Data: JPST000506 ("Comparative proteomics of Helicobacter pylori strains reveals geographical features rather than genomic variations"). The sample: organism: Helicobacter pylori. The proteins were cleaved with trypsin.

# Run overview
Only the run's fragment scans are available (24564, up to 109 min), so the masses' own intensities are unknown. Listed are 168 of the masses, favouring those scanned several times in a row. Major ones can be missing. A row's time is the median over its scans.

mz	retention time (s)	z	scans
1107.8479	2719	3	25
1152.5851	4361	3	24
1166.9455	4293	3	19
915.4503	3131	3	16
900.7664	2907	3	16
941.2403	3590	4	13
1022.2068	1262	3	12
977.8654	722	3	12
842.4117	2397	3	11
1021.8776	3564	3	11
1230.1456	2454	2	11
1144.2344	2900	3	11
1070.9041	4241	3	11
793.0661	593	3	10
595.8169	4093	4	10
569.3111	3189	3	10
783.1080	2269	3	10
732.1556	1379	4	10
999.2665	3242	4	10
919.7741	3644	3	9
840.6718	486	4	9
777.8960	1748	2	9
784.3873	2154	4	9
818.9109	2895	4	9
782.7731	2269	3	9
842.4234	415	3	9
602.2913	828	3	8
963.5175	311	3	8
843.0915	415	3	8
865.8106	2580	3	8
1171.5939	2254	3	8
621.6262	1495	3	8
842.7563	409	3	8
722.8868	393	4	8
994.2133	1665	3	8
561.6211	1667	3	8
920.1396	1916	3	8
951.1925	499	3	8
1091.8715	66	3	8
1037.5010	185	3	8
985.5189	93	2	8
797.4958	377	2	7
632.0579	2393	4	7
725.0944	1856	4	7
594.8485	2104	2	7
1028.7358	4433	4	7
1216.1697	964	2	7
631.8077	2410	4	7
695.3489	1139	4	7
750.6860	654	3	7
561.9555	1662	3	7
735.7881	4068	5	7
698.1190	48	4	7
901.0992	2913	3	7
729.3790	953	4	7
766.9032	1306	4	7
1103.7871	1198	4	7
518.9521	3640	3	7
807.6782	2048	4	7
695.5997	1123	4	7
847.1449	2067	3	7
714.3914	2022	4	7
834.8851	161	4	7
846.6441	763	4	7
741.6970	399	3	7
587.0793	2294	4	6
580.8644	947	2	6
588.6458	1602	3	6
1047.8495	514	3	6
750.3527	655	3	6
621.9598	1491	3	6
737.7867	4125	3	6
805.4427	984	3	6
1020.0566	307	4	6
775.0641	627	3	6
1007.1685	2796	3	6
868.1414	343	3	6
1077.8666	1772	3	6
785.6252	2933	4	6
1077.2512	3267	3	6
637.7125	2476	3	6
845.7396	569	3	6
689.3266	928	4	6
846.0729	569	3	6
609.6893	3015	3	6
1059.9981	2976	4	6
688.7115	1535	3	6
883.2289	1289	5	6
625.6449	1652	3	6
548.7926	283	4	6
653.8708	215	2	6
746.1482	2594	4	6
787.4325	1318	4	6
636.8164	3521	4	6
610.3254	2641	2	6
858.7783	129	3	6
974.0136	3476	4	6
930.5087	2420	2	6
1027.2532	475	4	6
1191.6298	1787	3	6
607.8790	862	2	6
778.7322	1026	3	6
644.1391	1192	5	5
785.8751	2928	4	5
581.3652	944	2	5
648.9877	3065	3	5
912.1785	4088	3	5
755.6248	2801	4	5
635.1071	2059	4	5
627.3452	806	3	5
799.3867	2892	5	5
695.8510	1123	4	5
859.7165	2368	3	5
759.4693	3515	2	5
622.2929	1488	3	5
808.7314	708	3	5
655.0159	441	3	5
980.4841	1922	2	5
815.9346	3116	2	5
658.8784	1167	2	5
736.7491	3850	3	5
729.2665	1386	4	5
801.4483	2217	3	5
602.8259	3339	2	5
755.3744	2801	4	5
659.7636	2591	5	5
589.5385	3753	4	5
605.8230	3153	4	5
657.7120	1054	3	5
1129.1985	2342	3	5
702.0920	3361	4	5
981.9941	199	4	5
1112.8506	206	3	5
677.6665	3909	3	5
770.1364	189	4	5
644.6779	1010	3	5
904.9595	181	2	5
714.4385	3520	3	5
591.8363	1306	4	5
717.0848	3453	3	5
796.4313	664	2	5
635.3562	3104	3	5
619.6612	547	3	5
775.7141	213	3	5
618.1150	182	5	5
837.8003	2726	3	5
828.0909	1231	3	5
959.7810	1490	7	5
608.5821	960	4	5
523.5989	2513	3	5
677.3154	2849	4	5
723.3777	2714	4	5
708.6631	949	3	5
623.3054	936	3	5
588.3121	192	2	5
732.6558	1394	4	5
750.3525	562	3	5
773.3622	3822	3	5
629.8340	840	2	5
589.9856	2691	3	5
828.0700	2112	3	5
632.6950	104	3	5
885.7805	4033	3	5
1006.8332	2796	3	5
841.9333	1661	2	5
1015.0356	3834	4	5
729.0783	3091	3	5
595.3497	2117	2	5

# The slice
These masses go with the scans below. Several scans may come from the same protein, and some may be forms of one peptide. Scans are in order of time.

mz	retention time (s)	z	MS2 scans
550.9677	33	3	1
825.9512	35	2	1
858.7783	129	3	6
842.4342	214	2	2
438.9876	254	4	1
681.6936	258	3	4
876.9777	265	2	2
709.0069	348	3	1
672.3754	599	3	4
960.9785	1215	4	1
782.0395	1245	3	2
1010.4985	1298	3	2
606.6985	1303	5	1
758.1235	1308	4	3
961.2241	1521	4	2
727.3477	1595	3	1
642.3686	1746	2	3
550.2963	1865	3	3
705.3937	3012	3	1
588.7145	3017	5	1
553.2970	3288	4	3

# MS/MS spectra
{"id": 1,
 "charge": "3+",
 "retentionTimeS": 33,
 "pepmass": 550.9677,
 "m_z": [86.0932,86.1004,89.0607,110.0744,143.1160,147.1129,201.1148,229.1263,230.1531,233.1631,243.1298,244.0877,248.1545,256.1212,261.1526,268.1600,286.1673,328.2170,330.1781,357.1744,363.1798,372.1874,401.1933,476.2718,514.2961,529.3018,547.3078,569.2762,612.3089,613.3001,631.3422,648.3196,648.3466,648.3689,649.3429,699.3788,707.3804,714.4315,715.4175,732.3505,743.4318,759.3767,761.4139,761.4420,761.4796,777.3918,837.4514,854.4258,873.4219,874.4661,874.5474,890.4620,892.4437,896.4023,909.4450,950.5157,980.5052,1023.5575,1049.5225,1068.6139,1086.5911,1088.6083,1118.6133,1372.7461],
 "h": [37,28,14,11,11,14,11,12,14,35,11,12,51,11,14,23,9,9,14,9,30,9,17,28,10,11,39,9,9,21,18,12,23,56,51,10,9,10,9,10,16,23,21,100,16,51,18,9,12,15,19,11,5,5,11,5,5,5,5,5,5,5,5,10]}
Matched peaks: 147.1129 -> y1, 476.2718 -> y4, 547.3078 -> y5, 761.4420 -> y7, 890.4620 -> b8, 230.1531 -> y2-H2O, 529.3018 -> y5-H2O, 743.4318 -> y7-H2O, 1372.7461 -> y13-H2O, 330.1781 -> b3-H2O, 1086.5911 -> b10-H2O, 233.1631 -> a2, 357.1744 -> internal NEI
Peptide: LFSSVNEIITAIDTK
Confidence: 0.90
Protein: Bifunctional DNA-directed RNA polymerase subunit beta-beta' (rpoBC, O25806)

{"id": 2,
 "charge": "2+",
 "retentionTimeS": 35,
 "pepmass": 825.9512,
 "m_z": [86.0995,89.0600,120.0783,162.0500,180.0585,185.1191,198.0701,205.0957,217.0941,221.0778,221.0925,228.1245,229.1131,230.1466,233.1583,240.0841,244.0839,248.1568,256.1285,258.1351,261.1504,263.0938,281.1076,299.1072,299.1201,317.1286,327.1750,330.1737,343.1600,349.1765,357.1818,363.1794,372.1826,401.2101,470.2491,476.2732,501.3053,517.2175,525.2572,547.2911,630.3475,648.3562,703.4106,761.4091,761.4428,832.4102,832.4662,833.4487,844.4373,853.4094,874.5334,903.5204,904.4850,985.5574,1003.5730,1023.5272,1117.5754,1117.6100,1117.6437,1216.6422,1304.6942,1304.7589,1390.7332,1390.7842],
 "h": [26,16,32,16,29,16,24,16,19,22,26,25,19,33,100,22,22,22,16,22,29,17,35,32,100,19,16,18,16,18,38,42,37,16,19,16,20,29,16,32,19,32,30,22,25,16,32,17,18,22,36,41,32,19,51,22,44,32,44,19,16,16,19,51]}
Matched peaks: 248.1568 -> y2, 476.2732 -> y4, 648.3562 -> y6, 761.4428 -> y7, 874.5334 -> y8, 1003.5730 -> y9, 1117.6100 -> y10, 1390.7332 -> y13, 230.1466 -> y2-H2O, 630.3475 -> y6-H2O, 985.5574 -> y9-H2O, 120.0783 -> imm(F)
Peptide: LFSSVNEIITAIDTK
Confidence: 0.99
Protein: Bifunctional DNA-directed RNA polymerase subunit beta-beta' (rpoBC, O25806)

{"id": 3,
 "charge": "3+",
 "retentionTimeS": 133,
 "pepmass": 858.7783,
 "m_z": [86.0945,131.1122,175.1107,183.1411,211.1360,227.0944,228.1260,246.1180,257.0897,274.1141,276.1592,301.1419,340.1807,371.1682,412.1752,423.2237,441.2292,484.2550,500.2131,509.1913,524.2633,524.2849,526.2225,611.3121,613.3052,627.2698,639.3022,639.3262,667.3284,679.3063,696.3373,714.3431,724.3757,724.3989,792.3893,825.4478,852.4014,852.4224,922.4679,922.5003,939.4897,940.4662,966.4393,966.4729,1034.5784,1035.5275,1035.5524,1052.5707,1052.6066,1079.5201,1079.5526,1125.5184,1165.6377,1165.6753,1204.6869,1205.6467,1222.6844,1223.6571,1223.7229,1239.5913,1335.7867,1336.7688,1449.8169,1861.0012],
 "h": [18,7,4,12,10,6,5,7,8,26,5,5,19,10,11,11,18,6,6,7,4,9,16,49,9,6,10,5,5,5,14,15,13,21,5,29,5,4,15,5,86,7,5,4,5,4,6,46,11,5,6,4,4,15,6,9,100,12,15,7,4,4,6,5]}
Matched peaks: 524.2849 -> y4, 611.3121 -> y5, 724.3989 -> y6, 825.4478 -> y7, 939.4897 -> y8, 1052.5707 -> y9, 1165.6753 -> y10, 1222.6844 -> y11, 1335.7867 -> y12, 1449.8169 -> y13, 1861.0012 -> y17, 371.1682 -> b3, 484.2550 -> b4, 613.3052 -> b5, 714.3431 -> b6, 1125.5184 -> b10, 1239.5913 -> b11, 922.4679 -> y8-NH3, 1034.5784 -> y9-H2O, 1035.5524 -> y9-NH3, 1204.6869 -> y11-H2O, 1205.6467 -> y11-NH3, 696.3373 -> b6-H2O, 526.2225 -> internal PEGQN, 667.3284 -> internal PIETPE, 86.0945 -> imm(L/I)
Peptide: IC(cam)PIETPEGQNIGLINTLSTFTR
Confidence: 0.50
Could also be: IC(cam)PIETPEGQNIGLLNTLSTFTR - 0.50
Protein: Bifunctional DNA-directed RNA polymerase subunit beta-beta' (rpoBC, O25806)

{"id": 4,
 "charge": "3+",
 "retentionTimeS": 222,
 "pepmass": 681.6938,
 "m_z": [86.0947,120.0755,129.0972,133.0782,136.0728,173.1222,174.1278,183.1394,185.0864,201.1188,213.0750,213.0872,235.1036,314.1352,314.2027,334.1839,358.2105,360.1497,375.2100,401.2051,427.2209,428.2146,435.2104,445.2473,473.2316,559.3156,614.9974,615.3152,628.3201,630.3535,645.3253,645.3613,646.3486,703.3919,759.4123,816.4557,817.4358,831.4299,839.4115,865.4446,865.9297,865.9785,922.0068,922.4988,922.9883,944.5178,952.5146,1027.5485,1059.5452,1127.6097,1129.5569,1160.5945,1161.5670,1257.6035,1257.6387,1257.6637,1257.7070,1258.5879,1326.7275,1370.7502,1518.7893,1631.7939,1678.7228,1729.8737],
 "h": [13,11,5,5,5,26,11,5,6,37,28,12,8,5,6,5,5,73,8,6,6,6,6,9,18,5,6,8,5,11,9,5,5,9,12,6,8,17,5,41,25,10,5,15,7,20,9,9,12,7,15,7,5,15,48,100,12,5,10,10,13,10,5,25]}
Matched peaks: 375.2100 -> y3, 645.3613 -> y5, 831.4299 -> y6, 944.5178 -> y7, 1059.5452 -> y8, 1160.5945 -> y9, 1257.6387 -> y10, 1370.7502 -> y11, 759.4123 -> y12 2+, 1729.8737 -> y14, 865.4446 -> y14 2+, 614.9974 -> y15 3+, 314.2027 -> b3, 628.3201 -> y5-NH3, 314.1352 -> internal PTD, 427.2209 -> internal IPTD, 86.0947 -> imm(L/I)
Peptide: SILPDFIPTDLWNRPMK
Confidence: 0.99
Protein: Bifunctional DNA-directed RNA polymerase subunit beta-beta' (rpoBC, O25806)

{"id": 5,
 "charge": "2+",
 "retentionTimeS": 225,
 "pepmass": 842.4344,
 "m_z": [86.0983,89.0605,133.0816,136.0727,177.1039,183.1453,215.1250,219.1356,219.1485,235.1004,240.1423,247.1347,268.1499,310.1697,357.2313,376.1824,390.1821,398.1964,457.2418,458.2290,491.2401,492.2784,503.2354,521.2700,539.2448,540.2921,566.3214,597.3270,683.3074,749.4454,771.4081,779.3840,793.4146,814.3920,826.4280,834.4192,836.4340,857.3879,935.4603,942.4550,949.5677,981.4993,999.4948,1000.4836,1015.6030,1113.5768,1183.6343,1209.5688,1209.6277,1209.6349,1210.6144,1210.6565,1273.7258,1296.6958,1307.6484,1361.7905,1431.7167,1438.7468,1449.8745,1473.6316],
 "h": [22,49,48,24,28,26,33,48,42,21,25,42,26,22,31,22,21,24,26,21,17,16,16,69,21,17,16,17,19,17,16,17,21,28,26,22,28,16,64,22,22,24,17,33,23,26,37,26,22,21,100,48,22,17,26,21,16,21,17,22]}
Matched peaks: -
Peptide: unassigned

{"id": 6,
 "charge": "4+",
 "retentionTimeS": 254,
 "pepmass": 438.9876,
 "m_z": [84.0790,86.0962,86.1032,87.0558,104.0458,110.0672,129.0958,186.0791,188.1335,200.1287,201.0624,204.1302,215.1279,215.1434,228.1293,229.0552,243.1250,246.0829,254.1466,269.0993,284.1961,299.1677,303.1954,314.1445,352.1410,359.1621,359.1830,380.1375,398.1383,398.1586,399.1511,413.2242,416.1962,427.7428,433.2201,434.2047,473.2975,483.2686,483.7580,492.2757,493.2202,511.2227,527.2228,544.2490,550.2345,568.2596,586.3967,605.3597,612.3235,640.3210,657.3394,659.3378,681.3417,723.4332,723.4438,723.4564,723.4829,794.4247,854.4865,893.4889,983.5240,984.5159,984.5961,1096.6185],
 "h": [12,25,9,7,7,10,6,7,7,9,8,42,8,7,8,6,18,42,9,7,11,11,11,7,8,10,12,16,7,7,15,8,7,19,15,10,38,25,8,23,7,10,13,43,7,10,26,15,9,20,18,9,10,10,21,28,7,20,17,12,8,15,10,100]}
Matched peaks: 204.1302 -> y2, 586.3967 -> y6, 723.4564 -> y7, 854.4865 -> y8, 427.7428 -> y8 2+, 983.5240 -> y9, 492.2757 -> y9 2+, 1096.6185 -> y10, 605.3597 -> y11 2+, 416.1962 -> b4, 544.2490 -> b5, 657.3394 -> b6, 483.2686 -> y9-H2O 2+, 483.7580 -> y9-NH3 2+, 527.2228 -> b5-NH3, 640.3210 -> b6-NH3, 284.1961 -> internal LGL, 86.0962 -> imm(L/I), 87.0558 -> imm(N)
Peptide: MNIGQILEMHLGLVGK
Confidence: 0.99
Protein: Bifunctional DNA-directed RNA polymerase subunit beta-beta' (rpoBC, O25806)

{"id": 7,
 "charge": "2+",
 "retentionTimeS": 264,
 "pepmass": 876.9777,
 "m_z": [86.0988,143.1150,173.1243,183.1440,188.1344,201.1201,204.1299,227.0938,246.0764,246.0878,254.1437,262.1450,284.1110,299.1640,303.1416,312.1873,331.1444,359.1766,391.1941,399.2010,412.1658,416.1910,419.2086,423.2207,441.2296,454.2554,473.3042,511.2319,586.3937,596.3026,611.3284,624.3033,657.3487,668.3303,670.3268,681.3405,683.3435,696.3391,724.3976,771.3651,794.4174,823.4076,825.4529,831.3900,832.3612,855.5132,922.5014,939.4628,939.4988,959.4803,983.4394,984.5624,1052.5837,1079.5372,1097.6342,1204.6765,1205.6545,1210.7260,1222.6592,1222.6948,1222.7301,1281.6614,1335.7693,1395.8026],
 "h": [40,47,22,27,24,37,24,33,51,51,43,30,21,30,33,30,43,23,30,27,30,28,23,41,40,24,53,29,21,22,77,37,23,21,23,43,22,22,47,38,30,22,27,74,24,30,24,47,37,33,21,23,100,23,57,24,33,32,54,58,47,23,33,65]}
The same neutral mass as scan 6, at another charge and at about the same time. Recurring here: scan 6's b4, b6 and y6.
Matched peaks: 473.3042 -> y5, 586.3937 -> y6, 246.0878 -> b2, 359.1766 -> b3, 416.1910 -> b4, 657.3487 -> b6, 86.0988 -> imm(L/I)
Peptide: MNIGQILEMHLGLVGK
Confidence: 0.90
Protein: Bifunctional DNA-directed RNA polymerase subunit beta-beta' (rpoBC, O25806)

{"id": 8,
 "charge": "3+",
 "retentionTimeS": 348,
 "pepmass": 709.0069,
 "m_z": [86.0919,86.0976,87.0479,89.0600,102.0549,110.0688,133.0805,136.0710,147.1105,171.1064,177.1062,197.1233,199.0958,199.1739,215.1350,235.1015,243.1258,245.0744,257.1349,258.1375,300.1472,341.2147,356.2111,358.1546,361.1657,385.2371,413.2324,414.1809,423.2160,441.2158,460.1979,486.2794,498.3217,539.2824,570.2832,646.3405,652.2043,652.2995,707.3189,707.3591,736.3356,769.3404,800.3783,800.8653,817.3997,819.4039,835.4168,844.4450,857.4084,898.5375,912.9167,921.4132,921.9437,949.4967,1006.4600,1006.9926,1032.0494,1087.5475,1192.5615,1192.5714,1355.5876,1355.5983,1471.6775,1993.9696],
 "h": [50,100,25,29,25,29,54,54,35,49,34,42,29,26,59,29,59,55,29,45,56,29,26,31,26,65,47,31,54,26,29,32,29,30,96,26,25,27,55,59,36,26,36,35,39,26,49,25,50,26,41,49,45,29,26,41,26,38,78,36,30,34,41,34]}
Matched peaks: 147.1105 -> y1, 423.2160 -> y3, 570.2832 -> y4, 707.3591 -> y5, 835.4168 -> y6, 539.2824 -> y8 2+, 1192.5615 -> y9, 921.4132 -> y14 2+, 652.2995 -> y15 3+, 1006.4600 -> y16 2+, 413.2324 -> b4, 817.3997 -> y6-H2O, 912.9167 -> y14-NH3 2+, 86.0976 -> imm(L/I), 102.0549 -> imm(E), 110.0688 -> imm(H)
Peptide: LGIEIEDYDELQHFFEK
Confidence: 0.50
Could also be: IGIEIEDYDELQHFFEK - 0.50
Protein: 3-methyladenine DNA glycosylase (HG562_03885, A0AAE7TSK7)

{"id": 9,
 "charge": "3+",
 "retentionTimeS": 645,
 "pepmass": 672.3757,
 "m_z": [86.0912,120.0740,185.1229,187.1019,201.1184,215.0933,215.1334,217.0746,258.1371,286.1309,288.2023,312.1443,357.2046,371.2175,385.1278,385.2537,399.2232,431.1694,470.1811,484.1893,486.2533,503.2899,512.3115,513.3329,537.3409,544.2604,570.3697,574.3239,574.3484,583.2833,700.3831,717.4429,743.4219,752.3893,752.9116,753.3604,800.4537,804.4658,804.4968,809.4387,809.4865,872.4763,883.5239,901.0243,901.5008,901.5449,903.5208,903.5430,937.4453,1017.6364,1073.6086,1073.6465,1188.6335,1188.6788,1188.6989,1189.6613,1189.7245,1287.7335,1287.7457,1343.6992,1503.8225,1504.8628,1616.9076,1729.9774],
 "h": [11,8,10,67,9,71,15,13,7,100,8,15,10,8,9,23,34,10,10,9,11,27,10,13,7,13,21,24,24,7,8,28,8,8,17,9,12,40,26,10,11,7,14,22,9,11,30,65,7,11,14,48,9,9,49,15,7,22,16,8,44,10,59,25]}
Matched peaks: 288.2023 -> y2, 385.2537 -> y3, 570.3697 -> y5, 717.4429 -> y6, 804.4658 -> y7, 903.5430 -> y8, 1073.6465 -> y10, 1188.6788 -> y11, 1287.7457 -> y12, 1503.8225 -> y14, 1616.9076 -> y15, 1729.9774 -> y16, 901.0243 -> y17 2+, 399.2232 -> b4, 512.3115 -> b5, 700.3831 -> y13-NH3 2+, 800.4537 -> y15-NH3 2+, 809.4387 -> b8-H2O
Peptide: DVAILSEVDGIVSFGKPIR
Confidence: 0.99
Protein: Bifunctional DNA-directed RNA polymerase subunit beta-beta' (rpoBC, O25806)

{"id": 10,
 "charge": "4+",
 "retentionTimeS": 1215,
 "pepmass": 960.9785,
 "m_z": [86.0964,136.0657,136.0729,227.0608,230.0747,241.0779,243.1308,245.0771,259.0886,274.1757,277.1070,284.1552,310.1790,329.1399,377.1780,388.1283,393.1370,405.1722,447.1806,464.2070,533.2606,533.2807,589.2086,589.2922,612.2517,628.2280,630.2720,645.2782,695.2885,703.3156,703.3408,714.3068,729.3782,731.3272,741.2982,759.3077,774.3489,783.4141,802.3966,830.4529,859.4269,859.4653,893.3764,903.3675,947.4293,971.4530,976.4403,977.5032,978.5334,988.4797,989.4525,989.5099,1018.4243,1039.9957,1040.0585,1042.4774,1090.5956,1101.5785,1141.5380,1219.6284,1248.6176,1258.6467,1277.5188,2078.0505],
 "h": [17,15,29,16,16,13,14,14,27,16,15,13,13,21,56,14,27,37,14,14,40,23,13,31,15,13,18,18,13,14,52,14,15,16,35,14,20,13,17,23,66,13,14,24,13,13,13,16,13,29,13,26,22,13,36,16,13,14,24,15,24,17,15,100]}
Matched peaks: 589.2922 -> y5, 703.3408 -> y6, 802.3966 -> y7, 859.4269 -> y8, 988.4797 -> y9, 1248.6176 -> y11, 2078.0505 -> y19, 245.0771 -> b2, 589.2086 -> b5, 759.3077 -> b7, 971.4530 -> y9-NH3, 628.2280 -> b6-H2O, 741.2982 -> b7-H2O, 1042.4774 -> b10-H2O, 1141.5380 -> b11-H2O, 393.1370 -> internal NDY, 86.0964 -> imm(L/I), 136.0729 -> imm(Y)
Peptide: EDENTGITSLVVNDYIPSGYKPSLFLEGVNGEEVR
Confidence: 0.90
Protein: a variant or close relative of Bifunctional DNA-directed RNA polymerase subunit beta-beta' (rpoBC, O25806)

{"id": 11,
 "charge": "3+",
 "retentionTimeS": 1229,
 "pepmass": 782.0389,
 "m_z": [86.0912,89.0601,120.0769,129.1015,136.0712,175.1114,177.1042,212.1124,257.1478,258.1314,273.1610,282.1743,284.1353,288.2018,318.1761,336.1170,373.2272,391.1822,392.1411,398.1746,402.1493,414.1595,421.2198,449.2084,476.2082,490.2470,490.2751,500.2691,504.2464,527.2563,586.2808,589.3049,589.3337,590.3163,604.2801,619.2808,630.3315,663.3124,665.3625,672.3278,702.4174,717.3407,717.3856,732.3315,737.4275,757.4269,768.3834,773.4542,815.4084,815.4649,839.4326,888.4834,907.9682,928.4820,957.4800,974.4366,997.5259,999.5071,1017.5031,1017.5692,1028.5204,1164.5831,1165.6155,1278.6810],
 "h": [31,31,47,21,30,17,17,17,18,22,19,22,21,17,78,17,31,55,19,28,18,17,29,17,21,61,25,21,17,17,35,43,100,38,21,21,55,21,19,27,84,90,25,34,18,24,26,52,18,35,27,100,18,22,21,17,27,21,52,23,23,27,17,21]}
Matched peaks: 589.3337 -> y5, 702.4174 -> y6, 773.4542 -> y7, 888.4834 -> y8, 1164.5831 -> y10, 999.5071 -> y9-H2O
Peptide: VAFMPWNGYNFEDAIVVSER
Confidence: 0.90
Protein: a variant or close relative of Bifunctional DNA-directed RNA polymerase subunit beta-beta' (rpoBC, O25806)

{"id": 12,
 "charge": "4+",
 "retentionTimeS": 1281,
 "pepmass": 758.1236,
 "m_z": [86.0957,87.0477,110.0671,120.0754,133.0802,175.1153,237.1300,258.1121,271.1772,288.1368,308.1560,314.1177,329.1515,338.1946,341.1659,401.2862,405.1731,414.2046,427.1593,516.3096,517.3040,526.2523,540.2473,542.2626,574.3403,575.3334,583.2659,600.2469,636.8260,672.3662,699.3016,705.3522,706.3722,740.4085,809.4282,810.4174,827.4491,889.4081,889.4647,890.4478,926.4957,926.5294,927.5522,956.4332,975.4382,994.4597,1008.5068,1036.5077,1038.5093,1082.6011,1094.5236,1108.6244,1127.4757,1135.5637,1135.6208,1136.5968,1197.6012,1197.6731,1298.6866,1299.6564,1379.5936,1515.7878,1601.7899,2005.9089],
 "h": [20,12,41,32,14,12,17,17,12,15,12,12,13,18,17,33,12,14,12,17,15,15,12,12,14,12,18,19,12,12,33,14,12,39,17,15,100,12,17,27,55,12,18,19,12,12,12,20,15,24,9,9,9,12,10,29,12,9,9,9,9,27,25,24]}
Matched peaks: 401.2862 -> y3, 516.3096 -> y4, 740.4085 -> y6, 827.4491 -> y7, 926.4957 -> y8, 1082.6011 -> y10, 1197.6012 -> y11, 1298.6866 -> y12, 574.3403 -> b5, 1036.5077 -> b9, 1135.5637 -> b10, 636.8260 -> b11 2+, 271.1772 -> y2-NH3, 809.4282 -> y7-H2O, 810.4174 -> y7-NH3, 994.4597 -> b19-NH3 2+, 427.1593 -> internal SSHD, 86.0957 -> imm(L/I)
Peptide: (pyro)-QILVHADEFVHAGEAMTDGVVSSHDILR
Confidence: 0.90
Protein: a variant or close relative of Bifunctional DNA-directed RNA polymerase subunit beta-beta' (rpoBC, O25806)

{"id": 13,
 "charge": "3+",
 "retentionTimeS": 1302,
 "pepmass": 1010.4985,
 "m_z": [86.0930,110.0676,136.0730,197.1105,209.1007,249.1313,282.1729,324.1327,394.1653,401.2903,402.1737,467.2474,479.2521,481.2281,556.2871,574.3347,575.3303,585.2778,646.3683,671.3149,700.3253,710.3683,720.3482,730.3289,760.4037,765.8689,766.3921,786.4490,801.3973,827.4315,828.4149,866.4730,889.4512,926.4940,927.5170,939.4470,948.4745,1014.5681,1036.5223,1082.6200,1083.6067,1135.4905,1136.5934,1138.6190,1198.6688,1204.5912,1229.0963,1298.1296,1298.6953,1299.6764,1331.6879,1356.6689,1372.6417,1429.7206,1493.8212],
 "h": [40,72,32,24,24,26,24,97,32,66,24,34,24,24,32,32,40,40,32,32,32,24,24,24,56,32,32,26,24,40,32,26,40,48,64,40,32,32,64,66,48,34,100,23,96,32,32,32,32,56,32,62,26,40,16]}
The same neutral mass as scan 12, in a different charge state and at about the same time. Recurring here: that scan's b5, b9, y3, y7, y8, y10 and y12.
Matched peaks: 401.2903 -> y3, 827.4315 -> y7, 926.4940 -> y8, 1082.6200 -> y10, 1298.6953 -> y12, 1429.7206 -> y13, 574.3347 -> b5, 760.4037 -> b7, 889.4512 -> b8, 1036.5223 -> b9, 939.4470 -> y18-NH3 2+, 324.1327 -> internal HAD
Peptide: (pyro)-QILVHADEFVHAGEAMTDGVVSSHDILR
Confidence: 0.90
Protein: a variant or close relative of Bifunctional DNA-directed RNA polymerase subunit beta-beta' (rpoBC, O25806)

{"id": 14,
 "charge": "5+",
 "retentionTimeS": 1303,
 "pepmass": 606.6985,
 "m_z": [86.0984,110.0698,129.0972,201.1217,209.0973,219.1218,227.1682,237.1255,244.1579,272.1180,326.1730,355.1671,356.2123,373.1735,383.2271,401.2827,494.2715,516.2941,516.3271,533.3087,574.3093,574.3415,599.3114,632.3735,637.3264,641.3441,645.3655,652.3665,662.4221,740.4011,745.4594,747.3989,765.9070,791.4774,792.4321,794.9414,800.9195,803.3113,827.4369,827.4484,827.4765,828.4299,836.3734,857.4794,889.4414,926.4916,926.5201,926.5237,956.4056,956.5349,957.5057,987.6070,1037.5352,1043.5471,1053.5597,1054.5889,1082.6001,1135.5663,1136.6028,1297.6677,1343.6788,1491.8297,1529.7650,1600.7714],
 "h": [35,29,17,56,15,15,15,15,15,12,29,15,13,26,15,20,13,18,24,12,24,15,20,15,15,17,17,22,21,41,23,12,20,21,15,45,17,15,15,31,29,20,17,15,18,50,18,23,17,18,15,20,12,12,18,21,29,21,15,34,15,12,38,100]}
The same neutral mass as scan 12, in a different charge state and at about the same time. Shared peaks include scan 12's b5, b10, y3, y6, y7, y8 and y10.
Matched peaks: 401.2827 -> y3, 740.4011 -> y6, 827.4369 -> y7, 926.4916 -> y8, 1082.6001 -> y10, 599.3114 -> y11 2+, 574.3415 -> b5, 645.3655 -> b6, 889.4414 -> b8, 1135.5663 -> b10, 1343.6788 -> b12, 1529.7650 -> b14, 1600.7714 -> b15, 373.1735 -> internal TDGV, 86.0984 -> imm(L/I), 110.0698 -> imm(H)
Peptide: (pyro)-QILVHADEFVHAGEAMTDGVVSSHDILR
Confidence: 0.90
Protein: a variant or close relative of Bifunctional DNA-directed RNA polymerase subunit beta-beta' (rpoBC, O25806)

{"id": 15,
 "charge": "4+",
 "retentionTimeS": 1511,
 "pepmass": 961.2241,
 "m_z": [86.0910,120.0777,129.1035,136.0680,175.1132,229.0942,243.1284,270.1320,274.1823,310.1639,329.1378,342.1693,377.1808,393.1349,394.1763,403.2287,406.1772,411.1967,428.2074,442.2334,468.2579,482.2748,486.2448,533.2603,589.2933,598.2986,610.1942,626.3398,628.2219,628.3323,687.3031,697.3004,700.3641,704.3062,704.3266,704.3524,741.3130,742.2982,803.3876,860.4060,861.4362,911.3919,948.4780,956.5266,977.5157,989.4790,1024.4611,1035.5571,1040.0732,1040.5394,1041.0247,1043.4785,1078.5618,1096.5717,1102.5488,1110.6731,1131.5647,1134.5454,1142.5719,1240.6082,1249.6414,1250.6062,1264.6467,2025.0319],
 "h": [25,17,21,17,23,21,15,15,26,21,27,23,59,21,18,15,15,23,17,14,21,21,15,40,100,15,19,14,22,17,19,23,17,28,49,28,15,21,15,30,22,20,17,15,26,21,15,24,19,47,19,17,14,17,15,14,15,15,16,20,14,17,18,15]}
Matched peaks: 274.1823 -> y2, 403.2287 -> y3, 589.2933 -> y5, 704.3266 -> y6, 803.3876 -> y7, 860.4060 -> y8, 1102.5488 -> y10, 1096.5717 -> y20 2+, 1240.6082 -> b23 2+, 687.3031 -> y6-NH3, 628.2219 -> b6-H2O, 741.3130 -> b7-H2O, 742.2982 -> b7-NH3
Peptide: EDENTGITSLVVNDYIPSGYKPSLFLEGVDGEEVR
Confidence: 0.90
Protein: a variant or close relative of Bifunctional DNA-directed RNA polymerase subunit beta-beta' (rpoBC, O25806)

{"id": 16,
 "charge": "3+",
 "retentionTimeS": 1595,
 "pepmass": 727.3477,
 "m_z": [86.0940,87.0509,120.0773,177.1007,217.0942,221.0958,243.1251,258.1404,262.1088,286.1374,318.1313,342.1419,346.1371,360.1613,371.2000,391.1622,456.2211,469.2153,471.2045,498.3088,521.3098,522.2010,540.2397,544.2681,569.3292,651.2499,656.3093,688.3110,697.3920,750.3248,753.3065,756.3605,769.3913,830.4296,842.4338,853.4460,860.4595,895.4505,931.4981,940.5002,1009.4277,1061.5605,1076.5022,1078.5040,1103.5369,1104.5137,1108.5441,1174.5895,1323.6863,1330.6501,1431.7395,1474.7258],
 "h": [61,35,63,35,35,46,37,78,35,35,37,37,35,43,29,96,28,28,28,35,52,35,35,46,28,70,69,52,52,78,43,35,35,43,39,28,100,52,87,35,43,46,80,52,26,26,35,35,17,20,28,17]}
Matched peaks: 498.3088 -> y4, 569.3292 -> y5, 697.3920 -> y7, 860.4595 -> y8, 931.4981 -> y9, 895.4505 -> y16 2+, 391.1622 -> b3, 522.2010 -> b4, 651.2499 -> b5, 750.3248 -> b6, 177.1007 -> a1, 360.1613 -> internal MEV, 86.0940 -> imm(L/I)
Peptide: (cam)-FGEMEVWALEAYGAAHTLK
Confidence: 0.75
Could also be: another sequence or form - 0.25
Protein: Bifunctional DNA-directed RNA polymerase subunit beta-beta' (rpoBC, O25806), if the peptide is right

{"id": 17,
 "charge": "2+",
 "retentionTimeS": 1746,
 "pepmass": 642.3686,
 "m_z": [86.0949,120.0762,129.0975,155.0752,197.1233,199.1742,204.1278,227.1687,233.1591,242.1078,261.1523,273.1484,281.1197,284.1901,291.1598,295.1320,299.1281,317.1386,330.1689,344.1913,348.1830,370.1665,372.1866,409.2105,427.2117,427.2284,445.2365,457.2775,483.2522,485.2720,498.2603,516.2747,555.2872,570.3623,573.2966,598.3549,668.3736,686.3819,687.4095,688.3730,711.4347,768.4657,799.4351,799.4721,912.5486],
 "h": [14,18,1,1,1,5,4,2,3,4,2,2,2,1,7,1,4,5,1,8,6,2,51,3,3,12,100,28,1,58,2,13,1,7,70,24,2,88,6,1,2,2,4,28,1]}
Matched peaks: 291.1598 -> y3, 348.1830 -> y4, 445.2365 -> y5, 516.2747 -> y6, 573.2966 -> y7, 686.3819 -> y8, 799.4721 -> y9, 912.5486 -> y10, 372.1866 -> b3, 485.2720 -> b4, 598.3549 -> b5, 711.4347 -> b6, 768.4657 -> b7, 330.1689 -> y4-H2O, 427.2284 -> y5-H2O, 498.2603 -> y6-H2O, 555.2872 -> y7-H2O, 668.3736 -> y8-H2O, 197.1233 -> a2, 344.1913 -> a3, 457.2775 -> a4, 570.3623 -> a5, 86.0949 -> imm(L/I)
Peptide: (pyro)-QLFLIIGAPGSGK
Confidence: 0.99
Protein: Adenylate kinase (adk, A0AAW9KCG8)

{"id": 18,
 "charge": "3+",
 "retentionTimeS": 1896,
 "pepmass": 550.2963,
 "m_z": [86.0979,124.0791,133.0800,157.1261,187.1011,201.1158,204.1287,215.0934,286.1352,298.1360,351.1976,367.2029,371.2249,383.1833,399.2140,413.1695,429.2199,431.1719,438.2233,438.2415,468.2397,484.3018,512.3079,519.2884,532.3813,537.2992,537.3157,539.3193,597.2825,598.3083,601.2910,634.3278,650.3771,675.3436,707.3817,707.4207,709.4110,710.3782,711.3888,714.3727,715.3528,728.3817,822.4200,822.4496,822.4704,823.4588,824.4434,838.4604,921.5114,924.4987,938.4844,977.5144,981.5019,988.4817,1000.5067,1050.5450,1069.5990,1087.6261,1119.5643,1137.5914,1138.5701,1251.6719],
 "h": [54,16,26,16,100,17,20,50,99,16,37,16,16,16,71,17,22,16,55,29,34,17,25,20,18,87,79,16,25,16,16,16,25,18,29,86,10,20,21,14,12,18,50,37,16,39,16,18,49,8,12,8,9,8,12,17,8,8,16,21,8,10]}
Compared with scan 9, this peptide measures about 366.24 Da lighter. Shared peaks include scan 9's b5. Shifted by that mass: scan 9's y6 to 351.1976 (y3 here), y8 to 537.2992 (y5 here), y10 to 707.4207 (y7 here), y11 to 822.4496 (y8 here), y12 to 921.5114 (y9 here).
Matched peaks: 351.1976 -> y3, 438.2415 -> y4, 537.2992 -> y5, 650.3771 -> y6, 707.4207 -> y7, 822.4496 -> y8, 921.5114 -> y9, 1050.5450 -> y10, 1137.5914 -> y11, 286.1352 -> b3, 512.3079 -> b5, 728.3817 -> b7, 519.2884 -> y5-H2O, 1119.5643 -> y11-H2O, 710.3782 -> b7-H2O, 981.5019 -> b10-H2O, 86.0979 -> imm(L/I), 823.4588 -> y8 iso1
Peptide: DVAILSEVDGIVSFGK
Confidence: 0.99
Protein: Bifunctional DNA-directed RNA polymerase subunit beta-beta' (rpoBC, O25806)

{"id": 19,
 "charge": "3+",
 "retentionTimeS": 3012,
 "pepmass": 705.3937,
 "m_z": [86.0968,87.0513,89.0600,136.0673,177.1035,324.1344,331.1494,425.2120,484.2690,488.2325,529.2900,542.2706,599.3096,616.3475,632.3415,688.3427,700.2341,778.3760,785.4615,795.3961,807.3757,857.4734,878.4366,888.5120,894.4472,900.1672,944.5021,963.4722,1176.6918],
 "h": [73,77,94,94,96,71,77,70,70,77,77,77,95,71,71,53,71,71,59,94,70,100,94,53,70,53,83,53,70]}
Matched peaks: -
Peptide: unknown

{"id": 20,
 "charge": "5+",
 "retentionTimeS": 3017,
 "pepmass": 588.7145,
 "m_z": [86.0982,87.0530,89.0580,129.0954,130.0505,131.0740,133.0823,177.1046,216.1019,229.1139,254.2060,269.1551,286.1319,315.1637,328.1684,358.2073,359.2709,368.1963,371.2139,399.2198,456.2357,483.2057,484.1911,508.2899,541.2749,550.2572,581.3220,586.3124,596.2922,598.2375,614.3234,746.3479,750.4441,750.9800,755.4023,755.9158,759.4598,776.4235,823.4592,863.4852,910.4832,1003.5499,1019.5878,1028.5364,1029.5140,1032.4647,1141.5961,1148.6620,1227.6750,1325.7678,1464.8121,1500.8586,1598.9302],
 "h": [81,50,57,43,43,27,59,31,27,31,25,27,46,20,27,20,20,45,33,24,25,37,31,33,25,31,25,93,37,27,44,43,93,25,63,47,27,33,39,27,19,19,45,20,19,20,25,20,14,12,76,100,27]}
Matched peaks: 359.2709 -> y3, 759.4598 -> y7, 1019.5878 -> y9, 750.4441 -> y13 2+, 1598.9302 -> y14, 315.1637 -> b4, 614.3234 -> b7, 368.1963 -> b5-H2O, 596.2922 -> b7-H2O, 86.0982 -> imm(L/I)
Peptide: GGSIADIIQEGWNVPNRIPYASELLVK
Confidence: 0.90
Protein: Bifunctional DNA-directed RNA polymerase subunit beta-beta' (rpoBC, O25806)

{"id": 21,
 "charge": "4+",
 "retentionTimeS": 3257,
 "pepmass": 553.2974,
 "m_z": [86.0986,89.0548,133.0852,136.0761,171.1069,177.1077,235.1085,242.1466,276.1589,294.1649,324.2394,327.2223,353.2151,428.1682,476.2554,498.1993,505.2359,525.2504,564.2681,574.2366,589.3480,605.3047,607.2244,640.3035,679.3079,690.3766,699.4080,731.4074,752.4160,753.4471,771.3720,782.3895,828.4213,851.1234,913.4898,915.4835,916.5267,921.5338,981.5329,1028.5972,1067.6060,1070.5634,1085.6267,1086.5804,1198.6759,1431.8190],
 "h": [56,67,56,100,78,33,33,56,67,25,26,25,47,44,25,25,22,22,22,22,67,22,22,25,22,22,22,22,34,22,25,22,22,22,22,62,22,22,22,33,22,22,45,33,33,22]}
Matched peaks: 276.1589 -> y2, 589.3480 -> y5, 752.4160 -> y6, 915.4835 -> y7, 1198.6759 -> y10, 242.1466 -> b3, 782.3895 -> b8, 86.0986 -> imm(L/I), 136.0761 -> imm(Y)
Peptide: AVAIPSQDMVLGLYYLSLEK
Confidence: 0.90
Protein: Bifunctional DNA-directed RNA polymerase subunit beta-beta' (rpoBC, O25806)

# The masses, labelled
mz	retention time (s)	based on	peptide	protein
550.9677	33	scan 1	LFSSVNEIITAIDTK	rpoBC
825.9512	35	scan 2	LFSSVNEIITAIDTK	rpoBC
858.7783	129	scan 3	IC(cam)PIETPEGQNIGLINTLSTFTR (I or L uncertain)	rpoBC
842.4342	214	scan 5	unassigned	-
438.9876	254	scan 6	MNIGQILEMHLGLVGK	rpoBC
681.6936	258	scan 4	SILPDFIPTDLWNRPMK	rpoBC
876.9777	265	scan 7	MNIGQILEMHLGLVGK	rpoBC
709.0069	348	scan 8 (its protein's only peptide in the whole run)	LGIEIEDYDELQHFFEK (I or L uncertain)	3-methyladenine DNA glycosylase (A0AAE7TSK7) (rests on one peptide)
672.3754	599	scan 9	DVAILSEVDGIVSFGKPIR	rpoBC
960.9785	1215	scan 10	EDENTGITSLVVNDYIPSGYKPSLFLEGVNGEEVR	a variant or close relative of rpoBC
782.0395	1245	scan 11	VAFMPWNGYNFEDAIVVSER	a variant or close relative of rpoBC
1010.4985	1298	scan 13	(pyro)-QILVHADEFVHAGEAMTDGVVSSHDILR	a variant or close relative of rpoBC
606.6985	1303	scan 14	(pyro)-QILVHADEFVHAGEAMTDGVVSSHDILR	a variant or close relative of rpoBC
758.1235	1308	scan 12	(pyro)-QILVHADEFVHAGEAMTDGVVSSHDILR	a variant or close relative of rpoBC
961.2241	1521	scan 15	EDENTGITSLVVNDYIPSGYKPSLFLEGVDGEEVR	a variant or close relative of rpoBC
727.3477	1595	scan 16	(cam)-FGEMEVWALEAYGAAHTLK (uncertain)	rpoBC, if the peptide is right
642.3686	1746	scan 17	(pyro)-QLFLIIGAPGSGK	adk
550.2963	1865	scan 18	DVAILSEVDGIVSFGK	rpoBC
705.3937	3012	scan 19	unassigned	-
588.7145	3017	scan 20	GGSIADIIQEGWNVPNRIPYASELLVK	rpoBC
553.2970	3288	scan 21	AVAIPSQDMVLGLYYLSLEK	rpoBC

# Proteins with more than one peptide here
- Scans 1, 2, 3, 4, 6, 7, 9, 10, 11, 12, 13, 14, 15, 18, 20 and 21: 12 peptides of Bifunctional DNA-directed RNA polymerase subunit beta-beta' (rpoBC, O25806) or of its close relatives. Scan 16 may belong here too.